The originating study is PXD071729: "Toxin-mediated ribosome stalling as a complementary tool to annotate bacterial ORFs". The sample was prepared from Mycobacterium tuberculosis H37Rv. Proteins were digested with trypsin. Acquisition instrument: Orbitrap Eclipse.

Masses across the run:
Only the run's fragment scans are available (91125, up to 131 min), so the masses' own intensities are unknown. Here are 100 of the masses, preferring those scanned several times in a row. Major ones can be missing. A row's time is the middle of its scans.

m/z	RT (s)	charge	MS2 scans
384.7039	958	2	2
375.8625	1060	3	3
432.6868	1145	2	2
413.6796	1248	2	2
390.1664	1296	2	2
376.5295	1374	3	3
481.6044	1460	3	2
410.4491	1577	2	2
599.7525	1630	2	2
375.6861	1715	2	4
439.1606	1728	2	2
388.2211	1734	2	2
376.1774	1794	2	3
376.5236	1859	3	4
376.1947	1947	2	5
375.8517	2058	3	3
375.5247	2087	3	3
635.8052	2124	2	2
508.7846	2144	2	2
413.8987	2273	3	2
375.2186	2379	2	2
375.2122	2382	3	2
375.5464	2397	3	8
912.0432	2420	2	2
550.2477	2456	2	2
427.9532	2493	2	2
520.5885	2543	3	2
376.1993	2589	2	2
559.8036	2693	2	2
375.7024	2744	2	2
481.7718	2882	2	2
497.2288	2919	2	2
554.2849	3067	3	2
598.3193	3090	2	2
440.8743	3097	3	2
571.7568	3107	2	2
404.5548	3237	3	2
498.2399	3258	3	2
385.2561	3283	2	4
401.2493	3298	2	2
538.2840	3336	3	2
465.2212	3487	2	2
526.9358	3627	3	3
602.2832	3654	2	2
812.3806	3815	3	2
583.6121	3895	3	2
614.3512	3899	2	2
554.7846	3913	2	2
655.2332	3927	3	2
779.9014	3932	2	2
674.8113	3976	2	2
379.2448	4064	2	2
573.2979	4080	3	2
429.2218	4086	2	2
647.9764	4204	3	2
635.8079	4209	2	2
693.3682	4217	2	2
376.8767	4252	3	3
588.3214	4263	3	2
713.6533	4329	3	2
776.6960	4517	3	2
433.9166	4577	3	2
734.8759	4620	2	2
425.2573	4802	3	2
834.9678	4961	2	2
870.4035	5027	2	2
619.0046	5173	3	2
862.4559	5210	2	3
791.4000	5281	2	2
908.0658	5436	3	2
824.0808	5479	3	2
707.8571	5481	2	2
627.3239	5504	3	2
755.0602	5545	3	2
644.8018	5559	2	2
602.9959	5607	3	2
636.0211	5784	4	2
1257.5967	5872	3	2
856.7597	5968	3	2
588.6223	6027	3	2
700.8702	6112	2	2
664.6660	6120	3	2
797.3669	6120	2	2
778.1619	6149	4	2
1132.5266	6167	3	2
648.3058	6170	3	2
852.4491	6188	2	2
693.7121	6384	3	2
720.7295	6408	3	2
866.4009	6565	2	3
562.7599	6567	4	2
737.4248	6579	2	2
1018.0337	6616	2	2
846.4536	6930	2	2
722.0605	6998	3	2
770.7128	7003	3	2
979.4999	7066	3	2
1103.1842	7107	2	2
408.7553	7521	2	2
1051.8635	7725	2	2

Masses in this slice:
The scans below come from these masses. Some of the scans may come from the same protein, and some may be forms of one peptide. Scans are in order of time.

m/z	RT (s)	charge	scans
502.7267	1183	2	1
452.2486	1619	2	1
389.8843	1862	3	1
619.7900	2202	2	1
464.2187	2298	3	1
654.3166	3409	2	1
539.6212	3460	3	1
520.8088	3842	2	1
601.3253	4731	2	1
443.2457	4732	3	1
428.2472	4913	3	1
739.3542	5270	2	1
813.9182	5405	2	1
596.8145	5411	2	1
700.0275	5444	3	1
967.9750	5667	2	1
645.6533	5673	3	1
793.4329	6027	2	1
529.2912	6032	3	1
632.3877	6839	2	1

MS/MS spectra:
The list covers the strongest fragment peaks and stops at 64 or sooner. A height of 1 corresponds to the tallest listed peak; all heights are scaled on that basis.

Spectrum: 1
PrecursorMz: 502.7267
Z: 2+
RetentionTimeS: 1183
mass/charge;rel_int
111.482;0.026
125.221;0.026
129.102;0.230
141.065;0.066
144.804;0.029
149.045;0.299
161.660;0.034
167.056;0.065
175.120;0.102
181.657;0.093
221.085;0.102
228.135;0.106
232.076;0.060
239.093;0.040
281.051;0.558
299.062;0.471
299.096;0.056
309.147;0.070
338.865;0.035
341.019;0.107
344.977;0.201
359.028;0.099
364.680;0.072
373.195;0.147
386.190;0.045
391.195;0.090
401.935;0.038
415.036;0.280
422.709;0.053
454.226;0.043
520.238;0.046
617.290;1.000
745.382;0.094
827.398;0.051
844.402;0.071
Proposed sequence: no peptide assigned

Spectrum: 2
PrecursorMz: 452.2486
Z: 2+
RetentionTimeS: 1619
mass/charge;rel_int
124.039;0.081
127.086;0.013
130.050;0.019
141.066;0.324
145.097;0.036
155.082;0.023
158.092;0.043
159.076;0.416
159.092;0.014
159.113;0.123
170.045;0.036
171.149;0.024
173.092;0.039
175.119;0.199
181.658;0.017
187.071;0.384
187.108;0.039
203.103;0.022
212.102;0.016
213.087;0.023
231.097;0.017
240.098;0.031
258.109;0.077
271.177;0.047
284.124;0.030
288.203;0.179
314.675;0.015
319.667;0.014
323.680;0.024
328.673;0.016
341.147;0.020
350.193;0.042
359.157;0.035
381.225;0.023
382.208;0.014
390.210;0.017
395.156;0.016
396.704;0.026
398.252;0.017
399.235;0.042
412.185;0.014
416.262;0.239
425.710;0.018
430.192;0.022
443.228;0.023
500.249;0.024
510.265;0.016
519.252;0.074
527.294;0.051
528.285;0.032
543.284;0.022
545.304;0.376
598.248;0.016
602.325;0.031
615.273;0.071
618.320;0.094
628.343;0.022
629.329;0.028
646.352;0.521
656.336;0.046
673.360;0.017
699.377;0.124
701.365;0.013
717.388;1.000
Proposed sequence: SVVVEQSR
Confidence: 0.99
Other contenders: none
From: SRPBCC family protein (Rv1060, O53408)
Identified fragments: 717.388 = y6; 175.119 = y1; 699.377 = y6-H2O; 159.113 = a2; 618.320 = y5; 519.252 = y4; 158.092 = y1-NH3; 350.193 = y6-H2O 2+; 187.108 = b2; 390.210 = y3
Another precursor seems to contribute: GEATEQLR, charge 2, m/z 452.23; its peaks: 187.071 = b2; 258.109 = b3; 288.203 = y2; 359.157 = b4; 416.262 = y3; 545.304 = y4; 646.352 = y5

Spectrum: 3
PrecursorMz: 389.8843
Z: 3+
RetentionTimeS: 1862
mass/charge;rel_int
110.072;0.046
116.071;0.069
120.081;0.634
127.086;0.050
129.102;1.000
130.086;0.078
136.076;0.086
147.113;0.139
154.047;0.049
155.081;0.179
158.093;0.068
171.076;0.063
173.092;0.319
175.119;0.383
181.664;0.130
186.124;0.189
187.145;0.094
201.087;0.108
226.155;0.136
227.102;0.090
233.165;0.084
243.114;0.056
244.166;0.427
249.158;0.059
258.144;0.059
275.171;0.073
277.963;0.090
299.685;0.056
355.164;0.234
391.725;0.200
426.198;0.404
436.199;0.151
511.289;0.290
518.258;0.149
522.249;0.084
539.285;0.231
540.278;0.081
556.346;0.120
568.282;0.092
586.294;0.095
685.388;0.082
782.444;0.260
Proposed sequence: AEGKPEQALPK
Confidence: 0.99
Other contenders: none
From: Elongation factor Ts (tsf, P9WNM1)
Identified fragments: 129.102 = y1-H2O; 244.166 = y2; 426.198 = int PEQA; 173.092 = a2; 782.444 = y7; 355.164 = int PEQ; 539.285 = int PEQAL; 391.725 = y7 2+; 147.113 = y1; 226.155 = y2-H2O; 556.346 = y5; 201.087 = b2; 685.388 = y6; 130.086 = y1-NH3

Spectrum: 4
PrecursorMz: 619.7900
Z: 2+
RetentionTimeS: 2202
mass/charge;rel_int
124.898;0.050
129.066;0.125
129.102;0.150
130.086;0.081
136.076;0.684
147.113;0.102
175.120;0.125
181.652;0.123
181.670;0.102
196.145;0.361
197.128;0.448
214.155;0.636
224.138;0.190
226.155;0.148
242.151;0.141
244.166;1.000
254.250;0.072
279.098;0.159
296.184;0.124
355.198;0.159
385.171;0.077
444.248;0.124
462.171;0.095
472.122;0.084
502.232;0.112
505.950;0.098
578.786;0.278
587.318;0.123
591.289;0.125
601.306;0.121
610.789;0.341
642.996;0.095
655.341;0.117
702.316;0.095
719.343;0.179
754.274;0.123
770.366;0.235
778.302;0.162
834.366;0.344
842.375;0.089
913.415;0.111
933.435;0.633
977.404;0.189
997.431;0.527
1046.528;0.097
Proposed sequence: QIYDQM[Oxidation]AEPK
Confidence: 0.99
Other contenders: none
From: NADH-quinone oxidoreductase subunit B (nuoB, P9WJH1)
Identified fragments: 244.166 = y2; 136.076 = imm(Y); 214.155 = a2; 933.435 = y8-CH4SO; 997.431 = y8; 834.366 = y7; 610.789 = precursor-H2O 2+; 770.366 = y7-CH4SO; 224.138 = b2-H2O; 977.404 = b8-H2O; 719.343 = y6; 778.302 = b6-NH3; 355.198 = y3-H2O; 279.098 = int YD; 129.102 = y1-H2O; 226.155 = y2-H2O; 242.151 = b2; 591.289 = y5; 444.248 = y4; 655.341 = y6-CH4SO; 502.232 = b4-H2O; 147.113 = y1; 702.316 = y6-NH3; 130.086 = y1-NH3

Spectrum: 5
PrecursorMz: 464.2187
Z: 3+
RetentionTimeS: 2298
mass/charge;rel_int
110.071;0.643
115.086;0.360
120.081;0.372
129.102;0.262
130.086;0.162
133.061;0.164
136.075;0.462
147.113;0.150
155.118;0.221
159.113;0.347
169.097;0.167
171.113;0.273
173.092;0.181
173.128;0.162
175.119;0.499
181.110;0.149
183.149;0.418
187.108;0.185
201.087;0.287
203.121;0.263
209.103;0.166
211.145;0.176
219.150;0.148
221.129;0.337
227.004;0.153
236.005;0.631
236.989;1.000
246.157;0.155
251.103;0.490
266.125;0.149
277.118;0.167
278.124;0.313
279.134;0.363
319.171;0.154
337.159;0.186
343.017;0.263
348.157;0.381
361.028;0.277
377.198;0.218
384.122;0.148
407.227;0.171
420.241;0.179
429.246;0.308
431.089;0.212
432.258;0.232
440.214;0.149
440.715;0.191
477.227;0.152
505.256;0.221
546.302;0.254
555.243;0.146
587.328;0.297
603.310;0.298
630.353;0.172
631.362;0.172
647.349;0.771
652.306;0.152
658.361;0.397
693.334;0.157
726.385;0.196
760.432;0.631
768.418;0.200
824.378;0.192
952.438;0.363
Proposed sequence: VMAHQMSTQMAR
Confidence: 0.99
Other contenders: none
From: Probable endopeptidase Rv2190c (Rv2190c, P9WHU3)
Identified fragments: 110.071 = imm(H); 175.119 = y1; 952.438 = y8; 203.121 = a2; 505.256 = y4; 377.198 = y3; 824.378 = y7; 693.334 = y6; 246.157 = y2
Another precursor seems to contribute: APLTNAVSR, charge 2, m/z 464.76; its peaks: 169.097 = b2; 432.258 = y4; 546.302 = y5; 647.349 = y6; 760.432 = y7

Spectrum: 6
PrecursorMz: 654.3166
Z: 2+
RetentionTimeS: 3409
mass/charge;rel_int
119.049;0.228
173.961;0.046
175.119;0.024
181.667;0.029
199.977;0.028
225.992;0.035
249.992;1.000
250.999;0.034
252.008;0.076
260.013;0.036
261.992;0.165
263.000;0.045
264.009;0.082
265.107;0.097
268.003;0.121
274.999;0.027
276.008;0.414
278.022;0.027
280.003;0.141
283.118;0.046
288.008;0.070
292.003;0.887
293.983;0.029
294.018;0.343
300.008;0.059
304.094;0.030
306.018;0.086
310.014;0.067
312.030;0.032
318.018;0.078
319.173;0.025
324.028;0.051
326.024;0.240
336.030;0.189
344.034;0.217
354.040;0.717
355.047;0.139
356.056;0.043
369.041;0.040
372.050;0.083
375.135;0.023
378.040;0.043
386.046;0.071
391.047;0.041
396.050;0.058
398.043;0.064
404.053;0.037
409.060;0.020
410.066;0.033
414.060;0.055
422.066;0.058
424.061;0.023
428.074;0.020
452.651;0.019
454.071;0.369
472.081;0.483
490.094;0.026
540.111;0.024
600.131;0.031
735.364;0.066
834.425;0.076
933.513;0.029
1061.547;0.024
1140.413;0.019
Proposed sequence: MDGAVVLSTDGSR
Confidence: 0.90
Other contenders: none
From: DNA integrity scanning protein DisA (disA, P9WNW5)
Identified fragments: 834.425 = y8; 735.364 = y7; 304.094 = b3; 933.513 = y9; 319.173 = y3; 1061.547 = y11; 175.119 = y1; 375.135 = b4

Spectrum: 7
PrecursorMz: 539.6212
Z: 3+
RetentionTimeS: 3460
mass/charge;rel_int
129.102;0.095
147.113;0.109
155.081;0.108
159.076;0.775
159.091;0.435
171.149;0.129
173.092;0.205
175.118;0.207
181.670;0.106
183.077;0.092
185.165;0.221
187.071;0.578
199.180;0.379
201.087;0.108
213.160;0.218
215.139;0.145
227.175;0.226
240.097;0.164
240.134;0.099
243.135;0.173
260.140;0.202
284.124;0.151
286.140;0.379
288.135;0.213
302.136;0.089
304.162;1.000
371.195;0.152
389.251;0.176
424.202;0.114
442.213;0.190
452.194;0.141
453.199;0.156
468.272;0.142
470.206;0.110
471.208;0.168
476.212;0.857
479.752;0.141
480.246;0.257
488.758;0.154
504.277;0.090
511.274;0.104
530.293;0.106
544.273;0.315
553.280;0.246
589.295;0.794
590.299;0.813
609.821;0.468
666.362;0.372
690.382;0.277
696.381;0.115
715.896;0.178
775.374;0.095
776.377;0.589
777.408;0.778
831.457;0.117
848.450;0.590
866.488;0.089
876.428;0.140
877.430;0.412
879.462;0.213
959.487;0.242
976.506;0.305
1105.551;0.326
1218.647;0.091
Proposed sequence: DAVLLEQASVSDNKK
Confidence: 0.99
Other contenders: none
From: Elongation factor Ts (tsf, P9WNM1)
Identified fragments: 777.408 = y7; 159.076 = a2; 848.450 = y8; 187.071 = b2; 609.821 = y11 2+; 286.140 = b3; 666.362 = y12 2+; 1105.551 = y10; 544.273 = y10-H2O 2+; 976.506 = y9; 690.382 = y6; 480.246 = y9-NH3 2+; 553.280 = y10 2+; 959.487 = y9-NH3; 715.896 = y13 2+; 389.251 = y3; 488.758 = y9 2+; 371.195 = int LEQ; 479.752 = y9-H2O 2+; 147.113 = y1; 129.102 = y1-H2O; 1218.647 = y11; 504.277 = y4
Another precursor seems to contribute: EATWLGDER, charge 2, m/z 538.75; its peaks: 175.118 = y1; 201.087 = b2; 302.136 = b3; 304.162 = y2; 476.212 = y4; 589.295 = y5; 775.374 = y6; 876.428 = y7

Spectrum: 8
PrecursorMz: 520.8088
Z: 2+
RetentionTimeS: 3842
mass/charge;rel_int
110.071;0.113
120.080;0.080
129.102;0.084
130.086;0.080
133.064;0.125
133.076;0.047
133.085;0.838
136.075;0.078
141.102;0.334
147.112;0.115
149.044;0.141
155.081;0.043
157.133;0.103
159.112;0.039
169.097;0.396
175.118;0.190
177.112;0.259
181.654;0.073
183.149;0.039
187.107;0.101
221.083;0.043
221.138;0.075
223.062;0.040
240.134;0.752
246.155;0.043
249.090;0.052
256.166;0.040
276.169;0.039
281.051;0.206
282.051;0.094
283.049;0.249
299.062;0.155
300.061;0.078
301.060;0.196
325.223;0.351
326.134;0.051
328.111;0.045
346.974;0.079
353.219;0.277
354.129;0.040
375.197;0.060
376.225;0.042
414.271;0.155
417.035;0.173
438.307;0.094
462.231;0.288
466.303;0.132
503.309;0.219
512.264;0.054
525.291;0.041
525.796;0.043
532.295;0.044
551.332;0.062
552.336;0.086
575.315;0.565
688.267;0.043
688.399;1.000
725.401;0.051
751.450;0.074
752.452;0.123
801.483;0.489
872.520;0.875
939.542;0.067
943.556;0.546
Proposed sequence: PAAILISAER
Confidence: 0.99
Other contenders: none
From: Putative antitoxin Rv0268c (Rv0268c, P95225)
Identified fragments: 688.399 = y6; 872.520 = y8; 240.134 = b3; 575.315 = y5; 943.556 = y9; 801.483 = y7; 169.097 = b2; 325.223 = a4; 141.102 = a2; 462.231 = y4; 353.219 = b4; 175.118 = y1; 466.303 = b5; 438.307 = a5; 375.197 = y3; 256.166 = int AAI

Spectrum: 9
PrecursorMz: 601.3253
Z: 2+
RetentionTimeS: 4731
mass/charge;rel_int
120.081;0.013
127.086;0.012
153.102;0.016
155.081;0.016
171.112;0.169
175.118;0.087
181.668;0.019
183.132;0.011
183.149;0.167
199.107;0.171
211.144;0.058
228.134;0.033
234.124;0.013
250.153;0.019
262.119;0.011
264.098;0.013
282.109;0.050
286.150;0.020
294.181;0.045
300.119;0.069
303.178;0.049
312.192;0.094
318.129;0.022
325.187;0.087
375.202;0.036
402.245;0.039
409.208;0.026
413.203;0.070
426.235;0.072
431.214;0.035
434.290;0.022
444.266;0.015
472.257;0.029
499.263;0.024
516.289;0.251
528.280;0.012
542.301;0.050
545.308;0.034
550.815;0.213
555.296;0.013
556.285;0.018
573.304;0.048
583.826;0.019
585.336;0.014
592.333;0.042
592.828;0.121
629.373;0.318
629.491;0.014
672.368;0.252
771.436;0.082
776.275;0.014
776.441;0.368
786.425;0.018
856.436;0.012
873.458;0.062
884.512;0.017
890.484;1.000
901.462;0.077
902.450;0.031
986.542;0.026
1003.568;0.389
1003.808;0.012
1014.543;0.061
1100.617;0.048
Proposed sequence: [Acetyl]-TSSLVPISEAR
Confidence: 0.90
Other contenders: none
From: Putative antitoxin Rv0268c (Rv0268c, P95225)
Identified fragments: 672.368 = y6; 175.118 = y1; 771.436 = y7; 413.203 = b4-H2O; 300.119 = b3-H2O; 375.202 = y3; 431.214 = b4; 318.129 = b3; 884.512 = y8

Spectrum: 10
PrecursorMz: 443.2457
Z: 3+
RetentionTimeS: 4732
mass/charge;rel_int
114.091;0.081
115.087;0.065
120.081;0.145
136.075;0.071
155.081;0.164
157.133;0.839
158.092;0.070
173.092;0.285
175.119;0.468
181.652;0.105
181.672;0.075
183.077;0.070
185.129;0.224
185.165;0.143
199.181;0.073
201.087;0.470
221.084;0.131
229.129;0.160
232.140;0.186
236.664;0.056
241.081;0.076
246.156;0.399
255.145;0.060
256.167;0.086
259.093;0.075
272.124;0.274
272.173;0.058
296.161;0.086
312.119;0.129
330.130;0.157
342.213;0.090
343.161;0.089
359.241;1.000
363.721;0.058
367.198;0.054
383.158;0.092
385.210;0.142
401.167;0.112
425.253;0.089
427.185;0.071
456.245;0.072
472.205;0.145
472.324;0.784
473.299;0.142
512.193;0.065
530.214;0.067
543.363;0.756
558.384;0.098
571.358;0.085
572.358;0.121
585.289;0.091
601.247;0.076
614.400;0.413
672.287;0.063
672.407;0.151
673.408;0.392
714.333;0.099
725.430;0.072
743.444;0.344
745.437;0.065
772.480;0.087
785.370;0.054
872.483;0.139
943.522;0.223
Proposed sequence: AIAEAEEAALLAR
Confidence: 0.99
Other contenders: none
From: NADH-quinone oxidoreductase subunit B (nuoB, P9WJH1)
Identified fragments: 359.241 = y3; 157.133 = a2; 472.324 = y4; 543.363 = y5; 201.087 = int AE; 175.119 = y1; 614.400 = y6; 246.156 = y2; 743.444 = y7; 173.092 = int AE-CO; 272.124 = int AEA; 185.129 = b2; 943.522 = y9; 229.129 = y2-NH3; 330.130 = int EAE; 385.210 = b4; 872.483 = y8; 312.119 = int EAE-H2O; 401.167 = int AEAE; 714.333 = b7; 585.289 = b6; 342.213 = y3-NH3; 256.167 = b3; 241.081 = int EE-H2O; 259.093 = int EE; 456.245 = b5; 725.430 = y7-H2O; 183.077 = int AE-H2O; 158.092 = y1-NH3; 236.664 = y4 2+; 367.198 = b4-H2O; 785.370 = b8

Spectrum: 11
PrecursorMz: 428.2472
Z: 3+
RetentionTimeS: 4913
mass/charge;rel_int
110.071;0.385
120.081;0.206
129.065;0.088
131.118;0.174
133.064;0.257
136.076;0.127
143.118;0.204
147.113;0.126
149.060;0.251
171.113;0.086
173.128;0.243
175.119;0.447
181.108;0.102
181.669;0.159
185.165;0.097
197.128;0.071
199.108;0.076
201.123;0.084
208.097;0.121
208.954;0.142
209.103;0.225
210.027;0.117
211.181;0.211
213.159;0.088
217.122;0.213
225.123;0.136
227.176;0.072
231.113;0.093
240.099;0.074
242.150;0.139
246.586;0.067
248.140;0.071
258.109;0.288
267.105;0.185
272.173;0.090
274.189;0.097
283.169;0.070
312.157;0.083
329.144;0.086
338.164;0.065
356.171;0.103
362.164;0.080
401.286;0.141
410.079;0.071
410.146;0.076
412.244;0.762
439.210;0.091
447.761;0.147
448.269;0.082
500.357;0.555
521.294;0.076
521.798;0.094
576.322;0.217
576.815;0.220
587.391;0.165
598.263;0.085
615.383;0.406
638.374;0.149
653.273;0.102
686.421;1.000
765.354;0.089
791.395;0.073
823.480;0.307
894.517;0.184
Proposed sequence: LQFAHADLLVR
Confidence: 0.99
Other contenders: none
From: DNA integrity scanning protein DisA (disA, P9WNW5)
Identified fragments: 686.421 = y6; 412.244 = y7 2+; 500.357 = y4; 175.119 = y1; 615.383 = y5; 110.071 = imm(H); 823.480 = y7; 209.103 = int AH; 576.815 = y10-NH3 2+; 576.322 = y10-H2O 2+; 120.081 = imm(F); 894.517 = y8; 447.761 = y8 2+; 242.150 = b2; 225.123 = b2-NH3; 356.171 = int FAH; 181.108 = int AH-CO; 274.189 = y2; 185.165 = int LV-CO; 521.798 = y9 2+ iso1; 213.159 = int LV; 521.294 = y9 2+; 227.176 = int LL

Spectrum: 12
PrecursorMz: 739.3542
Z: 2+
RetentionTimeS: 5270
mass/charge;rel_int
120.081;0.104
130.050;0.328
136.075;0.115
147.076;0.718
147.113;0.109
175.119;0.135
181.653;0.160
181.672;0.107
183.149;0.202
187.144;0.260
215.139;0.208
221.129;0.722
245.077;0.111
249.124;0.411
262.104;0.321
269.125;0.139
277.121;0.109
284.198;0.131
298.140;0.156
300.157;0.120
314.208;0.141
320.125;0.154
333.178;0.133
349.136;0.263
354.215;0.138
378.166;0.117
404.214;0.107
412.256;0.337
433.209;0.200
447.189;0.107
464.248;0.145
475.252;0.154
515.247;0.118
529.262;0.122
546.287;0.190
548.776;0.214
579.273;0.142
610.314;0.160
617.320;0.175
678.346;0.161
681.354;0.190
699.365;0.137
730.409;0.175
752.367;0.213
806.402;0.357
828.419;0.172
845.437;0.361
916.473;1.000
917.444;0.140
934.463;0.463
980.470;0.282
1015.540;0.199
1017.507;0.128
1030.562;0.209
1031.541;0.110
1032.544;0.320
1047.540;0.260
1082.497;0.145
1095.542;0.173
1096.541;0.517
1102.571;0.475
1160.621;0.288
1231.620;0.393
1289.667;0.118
Proposed sequence: EGLSQLAESTISDQ
Confidence: 0.99
Other contenders: none
From: DNA integrity scanning protein DisA (disA, P9WNW5)
Identified fragments: 147.076 = y1; 130.050 = y1-NH3; 262.104 = y2; 349.136 = y3; 681.354 = b7-H2O; 828.419 = b8; 610.314 = b6-H2O; 699.365 = b7; 300.157 = b3; 515.247 = b5; 245.077 = y2-NH3

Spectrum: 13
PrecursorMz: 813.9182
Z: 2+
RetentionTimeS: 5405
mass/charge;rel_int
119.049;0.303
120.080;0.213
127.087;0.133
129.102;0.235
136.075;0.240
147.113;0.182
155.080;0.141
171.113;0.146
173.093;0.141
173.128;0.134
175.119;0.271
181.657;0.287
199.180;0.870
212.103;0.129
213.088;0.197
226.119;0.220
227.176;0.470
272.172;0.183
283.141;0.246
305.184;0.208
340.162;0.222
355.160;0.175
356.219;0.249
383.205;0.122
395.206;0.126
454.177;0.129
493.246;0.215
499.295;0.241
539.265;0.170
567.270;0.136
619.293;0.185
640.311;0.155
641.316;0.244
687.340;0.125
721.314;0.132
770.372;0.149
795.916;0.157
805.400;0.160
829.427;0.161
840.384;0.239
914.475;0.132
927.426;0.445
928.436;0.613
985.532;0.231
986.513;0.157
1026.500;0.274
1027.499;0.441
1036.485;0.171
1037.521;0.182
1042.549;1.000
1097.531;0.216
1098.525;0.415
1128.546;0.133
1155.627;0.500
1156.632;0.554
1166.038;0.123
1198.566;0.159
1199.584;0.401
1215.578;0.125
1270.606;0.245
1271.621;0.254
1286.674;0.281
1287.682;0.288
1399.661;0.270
Proposed sequence: unassigned
Some peaks fit a peptide that may have been co-isolated: LIEATAVSAEFGMTGK, charge 2, m/z 812.92; its peaks: 147.113 = y1; 227.176 = b2; 305.184 = y3; 356.219 = b3; 493.246 = y5; 640.311 = y6; 927.426 = y9; 1097.531 = y11

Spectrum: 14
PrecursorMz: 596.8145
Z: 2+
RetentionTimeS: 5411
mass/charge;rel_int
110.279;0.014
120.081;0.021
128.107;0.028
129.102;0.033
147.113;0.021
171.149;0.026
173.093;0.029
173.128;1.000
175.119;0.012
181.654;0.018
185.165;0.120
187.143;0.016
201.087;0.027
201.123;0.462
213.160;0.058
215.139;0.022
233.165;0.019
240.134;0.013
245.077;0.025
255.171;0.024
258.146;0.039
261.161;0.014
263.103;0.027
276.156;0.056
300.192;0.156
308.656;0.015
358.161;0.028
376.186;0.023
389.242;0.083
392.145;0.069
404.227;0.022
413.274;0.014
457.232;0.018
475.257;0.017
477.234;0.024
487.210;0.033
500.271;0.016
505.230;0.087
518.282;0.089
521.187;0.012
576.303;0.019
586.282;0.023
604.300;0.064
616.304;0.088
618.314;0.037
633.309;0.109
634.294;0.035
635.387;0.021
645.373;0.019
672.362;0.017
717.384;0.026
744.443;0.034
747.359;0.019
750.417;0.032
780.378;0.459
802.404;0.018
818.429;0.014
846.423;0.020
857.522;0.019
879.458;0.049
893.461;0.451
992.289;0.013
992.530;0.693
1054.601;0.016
Proposed sequence: AEIEDFVTLR
Confidence: 0.98
Other contenders: none
From: DNA integrity scanning protein DisA (disA, P9WNW5)
Identified fragments: 879.458 = y7; 750.417 = y6; 173.093 = a2; 201.087 = b2; 120.081 = imm(F); 635.387 = y5; 175.119 = y1
Another precursor seems to contribute: FRDLIVLQSVPDAASR, charge 3, m/z 596.33; its peaks: 404.227 = y4; 616.304 = y6; 645.373 = b5; 744.443 = b6; 802.404 = y8; 857.522 = b7

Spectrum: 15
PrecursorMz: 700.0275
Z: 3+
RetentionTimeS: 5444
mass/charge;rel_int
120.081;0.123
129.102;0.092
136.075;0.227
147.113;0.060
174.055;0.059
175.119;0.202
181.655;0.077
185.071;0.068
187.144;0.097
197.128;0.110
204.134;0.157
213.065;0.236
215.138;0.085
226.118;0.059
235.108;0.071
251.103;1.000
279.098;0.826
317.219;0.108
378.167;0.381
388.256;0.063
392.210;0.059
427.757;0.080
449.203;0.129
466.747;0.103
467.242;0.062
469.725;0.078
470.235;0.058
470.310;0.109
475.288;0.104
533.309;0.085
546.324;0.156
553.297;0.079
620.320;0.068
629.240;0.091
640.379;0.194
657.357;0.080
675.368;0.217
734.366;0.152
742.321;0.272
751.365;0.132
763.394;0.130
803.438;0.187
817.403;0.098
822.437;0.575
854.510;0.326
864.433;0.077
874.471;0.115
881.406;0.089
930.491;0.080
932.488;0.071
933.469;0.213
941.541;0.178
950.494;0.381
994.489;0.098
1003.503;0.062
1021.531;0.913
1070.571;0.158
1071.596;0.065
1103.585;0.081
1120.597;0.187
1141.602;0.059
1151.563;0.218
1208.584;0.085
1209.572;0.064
Proposed sequence: THGM[Oxidation]DAILTAESPQLLIDR via the M+1 peak
Confidence: 0.90
Other contenders: none
From: Probable endopeptidase Rv2190c (Rv2190c, P9WHU3)
Identified fragments: 854.510 = y7; 742.321 = b7; 175.119 = y1; 941.541 = y8; 1070.571 = y9; 629.240 = b6; 427.757 = y7 2+; 469.725 = b9-H2O 2+; 620.320 = y17 3+

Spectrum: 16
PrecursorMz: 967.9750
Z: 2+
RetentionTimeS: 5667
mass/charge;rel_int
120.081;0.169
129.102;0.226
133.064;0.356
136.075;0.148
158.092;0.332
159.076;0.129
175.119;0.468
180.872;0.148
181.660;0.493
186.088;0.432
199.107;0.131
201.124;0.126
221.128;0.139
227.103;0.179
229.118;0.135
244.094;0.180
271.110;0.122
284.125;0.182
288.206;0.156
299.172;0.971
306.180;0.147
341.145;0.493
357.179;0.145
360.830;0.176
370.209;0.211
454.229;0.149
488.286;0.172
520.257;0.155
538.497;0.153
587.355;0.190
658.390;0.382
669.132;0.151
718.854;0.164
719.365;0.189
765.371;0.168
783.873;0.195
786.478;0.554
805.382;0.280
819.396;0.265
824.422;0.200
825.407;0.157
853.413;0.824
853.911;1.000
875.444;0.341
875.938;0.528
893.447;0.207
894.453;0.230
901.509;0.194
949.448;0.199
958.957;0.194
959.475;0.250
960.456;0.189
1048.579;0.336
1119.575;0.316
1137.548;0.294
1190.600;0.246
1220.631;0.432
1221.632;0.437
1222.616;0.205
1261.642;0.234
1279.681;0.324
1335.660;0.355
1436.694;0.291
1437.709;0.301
Proposed sequence: NALAETDGDFDKAVEALR
Confidence: 0.99
Other contenders: none
From: Elongation factor Ts (tsf, P9WNM1)
Identified fragments: 299.172 = b3; 786.478 = y7; 875.938 = y16 2+ iso1; 175.119 = y1; 1221.632 = y11 iso1; 186.088 = b2; 1220.631 = y11; 658.390 = y6; 1335.660 = y12; 875.444 = y16 2+; 1048.579 = y9; 158.092 = a2; 1437.709 = y13 iso1; 1436.694 = y13; 959.475 = precursor-NH3 2+; 370.209 = b4; 901.509 = y8; 958.957 = precursor-H2O 2+; 587.355 = y5; 488.286 = y4; 120.081 = imm(F); 718.854 = y13 2+; 288.206 = y2

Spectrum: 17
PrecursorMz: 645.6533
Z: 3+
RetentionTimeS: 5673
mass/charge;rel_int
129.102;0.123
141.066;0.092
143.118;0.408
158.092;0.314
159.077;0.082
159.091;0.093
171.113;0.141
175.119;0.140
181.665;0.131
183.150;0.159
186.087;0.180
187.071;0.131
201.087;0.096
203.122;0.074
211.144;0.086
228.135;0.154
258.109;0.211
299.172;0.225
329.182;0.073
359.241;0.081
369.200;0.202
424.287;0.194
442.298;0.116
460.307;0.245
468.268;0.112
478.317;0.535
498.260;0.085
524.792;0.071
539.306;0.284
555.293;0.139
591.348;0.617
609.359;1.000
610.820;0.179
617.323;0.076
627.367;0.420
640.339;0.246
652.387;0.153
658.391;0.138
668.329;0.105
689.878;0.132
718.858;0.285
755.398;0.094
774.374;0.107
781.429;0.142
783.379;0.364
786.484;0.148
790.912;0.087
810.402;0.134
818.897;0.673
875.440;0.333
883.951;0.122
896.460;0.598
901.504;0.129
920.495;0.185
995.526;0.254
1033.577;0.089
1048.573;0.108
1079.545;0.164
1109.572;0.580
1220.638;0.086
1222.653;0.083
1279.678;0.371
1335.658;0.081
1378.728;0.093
The same neutral mass as scan 16, at another charge and at about the same time. Recurring here: that scan's y6, y7, y8, y9, y11, y12, y13 2+ and y16 2+.
Proposed sequence: NALAETDGDFDKAVEALR
Confidence: 0.99
Other contenders: none
From: Elongation factor Ts (tsf, P9WNM1)
Identified fragments: 818.897 = y15 2+; 783.379 = y14 2+; 875.440 = y16 2+; 158.092 = a2; 718.858 = y13 2+; 299.172 = b3; 186.087 = b2; 610.820 = y11 2+; 786.484 = y7; 175.119 = y1; 658.391 = y6; 901.504 = y8; 1048.573 = y9; 774.374 = y14-H2O 2+; 668.329 = y12 2+; 1220.638 = y11; 359.241 = y3; 1335.658 = y12; 524.792 = y9 2+

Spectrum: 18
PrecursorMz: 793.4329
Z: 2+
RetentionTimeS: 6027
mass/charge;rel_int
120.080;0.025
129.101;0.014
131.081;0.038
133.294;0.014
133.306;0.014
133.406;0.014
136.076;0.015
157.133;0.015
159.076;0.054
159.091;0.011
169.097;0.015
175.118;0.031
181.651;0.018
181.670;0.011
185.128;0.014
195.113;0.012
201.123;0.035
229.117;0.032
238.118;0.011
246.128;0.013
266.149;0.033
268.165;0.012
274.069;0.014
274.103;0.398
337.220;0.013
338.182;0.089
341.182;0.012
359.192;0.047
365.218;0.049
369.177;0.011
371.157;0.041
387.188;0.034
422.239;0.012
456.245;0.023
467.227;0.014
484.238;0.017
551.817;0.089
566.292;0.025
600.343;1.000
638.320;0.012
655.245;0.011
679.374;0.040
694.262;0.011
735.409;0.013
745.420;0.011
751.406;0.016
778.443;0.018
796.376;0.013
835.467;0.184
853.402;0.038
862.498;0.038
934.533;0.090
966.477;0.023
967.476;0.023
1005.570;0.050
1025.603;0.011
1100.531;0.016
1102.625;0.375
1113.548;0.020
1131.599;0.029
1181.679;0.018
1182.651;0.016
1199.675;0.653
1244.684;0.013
Proposed sequence: SADLPPAVGVLVEYR
Confidence: 0.99
Other contenders: none
From: Elongation factor Ts (tsf, P9WNM1)
Identified fragments: 600.343 = y11 2+; 1199.675 = y11; 274.103 = b3; 1102.625 = y10; 835.467 = y7; 934.533 = y8; 338.182 = y2; 551.817 = y10 2+; 159.076 = b2; 1005.570 = y9; 365.218 = int PPAV; 359.192 = a4; 679.374 = y5; 131.081 = a2; 201.123 = int DL-CO; 387.188 = b4; 266.149 = int PPA; 229.117 = int DL; 175.118 = y1; 566.292 = y4; 456.245 = a5; 1181.679 = y11-H2O; 778.443 = y6; 484.238 = b5; 751.406 = b8; 1182.651 = y11-NH3; 169.097 = int PA; 136.076 = imm(Y); 467.227 = y3; 268.165 = int PAV; 195.113 = int PP; 422.239 = int PPAVG; 369.177 = b4-H2O

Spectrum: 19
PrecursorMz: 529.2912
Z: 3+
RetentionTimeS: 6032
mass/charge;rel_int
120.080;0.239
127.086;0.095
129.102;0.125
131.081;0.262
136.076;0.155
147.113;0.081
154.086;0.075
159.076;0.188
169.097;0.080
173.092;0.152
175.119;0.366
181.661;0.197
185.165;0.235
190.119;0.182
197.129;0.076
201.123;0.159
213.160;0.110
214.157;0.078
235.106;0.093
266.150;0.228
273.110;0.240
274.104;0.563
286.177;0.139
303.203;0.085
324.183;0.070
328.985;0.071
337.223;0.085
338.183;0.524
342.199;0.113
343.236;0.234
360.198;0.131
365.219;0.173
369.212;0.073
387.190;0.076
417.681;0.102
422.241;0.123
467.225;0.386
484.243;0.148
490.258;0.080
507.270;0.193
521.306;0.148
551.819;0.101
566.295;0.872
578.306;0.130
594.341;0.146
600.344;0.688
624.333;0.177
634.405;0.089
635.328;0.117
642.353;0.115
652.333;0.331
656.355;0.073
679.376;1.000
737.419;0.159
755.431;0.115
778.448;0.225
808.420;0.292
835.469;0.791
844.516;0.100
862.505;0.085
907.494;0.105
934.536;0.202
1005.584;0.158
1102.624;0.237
Same neutral mass as scan 18, at another charge and at about the same time. Recurring here: scan 18's y5, y6, y7, y8, y9, y10, y10 2+ and y11 2+.
Proposed sequence: SADLPPAVGVLVEYR
Confidence: 0.99
Other contenders: none
From: Elongation factor Ts (tsf, P9WNM1)
Identified fragments: 679.376 = y5; 566.295 = y4; 835.469 = y7; 600.344 = y11 2+; 274.104 = b3; 338.183 = y2; 467.225 = y3; 175.119 = y1; 652.333 = b7; 808.420 = b9; 131.081 = a2; 1102.624 = y10; 185.165 = int VL-CO; 266.150 = int PPA; 778.448 = y6; 934.536 = y8; 159.076 = b2; 624.333 = a7; 365.219 = int PPAV; 1005.584 = y9; 136.076 = imm(Y); 484.243 = b5; 521.306 = int PPAVGV; 422.241 = int PPAVG; 213.160 = int VL; 907.494 = b10; 551.819 = y10 2+; 169.097 = int PA; 387.190 = b4

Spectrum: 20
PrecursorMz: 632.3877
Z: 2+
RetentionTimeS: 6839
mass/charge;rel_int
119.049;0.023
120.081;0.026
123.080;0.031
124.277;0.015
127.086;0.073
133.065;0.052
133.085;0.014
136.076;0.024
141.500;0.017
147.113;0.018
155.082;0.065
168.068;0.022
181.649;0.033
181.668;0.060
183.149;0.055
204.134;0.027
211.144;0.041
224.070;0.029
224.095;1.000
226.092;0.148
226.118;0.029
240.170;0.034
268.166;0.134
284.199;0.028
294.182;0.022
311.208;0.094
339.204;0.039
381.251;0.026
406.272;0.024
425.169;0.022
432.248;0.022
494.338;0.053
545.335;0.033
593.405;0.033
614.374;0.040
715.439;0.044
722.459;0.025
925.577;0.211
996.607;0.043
Proposed sequence: GPLAPLVALVEGK
Confidence: 0.99
Other contenders: none
From: SRPBCC family protein (Rv1060, O53408)
Identified fragments: 925.577 = y9; 268.166 = b3; 311.208 = a4; 127.086 = a2; 155.082 = b2; 494.338 = int PLVAL; 715.439 = y7; 996.607 = y10; 339.204 = b4; 240.170 = a3; 545.335 = y5; 593.405 = int PLVALV; 284.199 = int LVA; 204.134 = y2; 381.251 = int APLV; 432.248 = y4; 147.113 = y1

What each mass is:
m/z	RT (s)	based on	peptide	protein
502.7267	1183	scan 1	not assigned	-
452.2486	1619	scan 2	SVVVEQSR	SRPBCC family protein (O53408)
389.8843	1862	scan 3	AEGKPEQALPK	tsf
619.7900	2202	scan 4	QIYDQM[Oxidation]AEPK	nuoB
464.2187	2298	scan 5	VMAHQMSTQMAR	Rv2190c
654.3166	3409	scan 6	MDGAVVLSTDGSR	disA
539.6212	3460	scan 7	DAVLLEQASVSDNKK	tsf
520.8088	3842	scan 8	PAAILISAER	Rv0268c
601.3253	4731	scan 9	[Acetyl]-TSSLVPISEAR	Rv0268c
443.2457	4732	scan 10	AIAEAEEAALLAR	nuoB
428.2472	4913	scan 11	LQFAHADLLVR	disA
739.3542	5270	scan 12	EGLSQLAESTISDQ	disA
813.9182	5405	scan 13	not assigned	-
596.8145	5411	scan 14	AEIEDFVTLR	disA
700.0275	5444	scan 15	THGM[Oxidation]DAILTAESPQLLIDR via the M+1 peak	Rv2190c
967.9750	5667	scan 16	NALAETDGDFDKAVEALR	tsf
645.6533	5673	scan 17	NALAETDGDFDKAVEALR	tsf
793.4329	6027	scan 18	SADLPPAVGVLVEYR	tsf
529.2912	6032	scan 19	SADLPPAVGVLVEYR	tsf
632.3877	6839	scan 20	GPLAPLVALVEGK	SRPBCC family protein (O53408)

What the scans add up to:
- Scans 2 and 20: 2 peptides of SRPBCC family protein (Rv1060, O53408). These scans cover residues 4-11 and 92-104 of its 157 residues.
- Scans 3, 7, 16, 17, 18 and 19: 4 peptides of Elongation factor Ts (tsf, P9WNM1). These scans cover residues 25-42, 152-166, 211-221 and 233-247 of its 271 residues.
- Scans 4 and 10: 2 peptides of NADH-quinone oxidoreductase subunit B (nuoB, P9WJH1). These scans cover residues 86-95 and 162-174 of its 184 residues.
- Scans 5 and 15: 2 peptides of Probable endopeptidase Rv2190c (Rv2190c, P9WHU3). These scans cover residues 116-134 and 140-151 of its 385 residues.
- Scans 6, 11, 12 and 14: 4 peptides of DNA integrity scanning protein DisA (disA, P9WNW5). These scans cover residues 71-83, 175-184, 303-313 and 345-358 of its 358 residues.
- Scans 8 and 9: 2 peptides of Putative antitoxin Rv0268c (Rv0268c, P95225). These scans cover residues 86-96 and 119-128 of its 169 residues.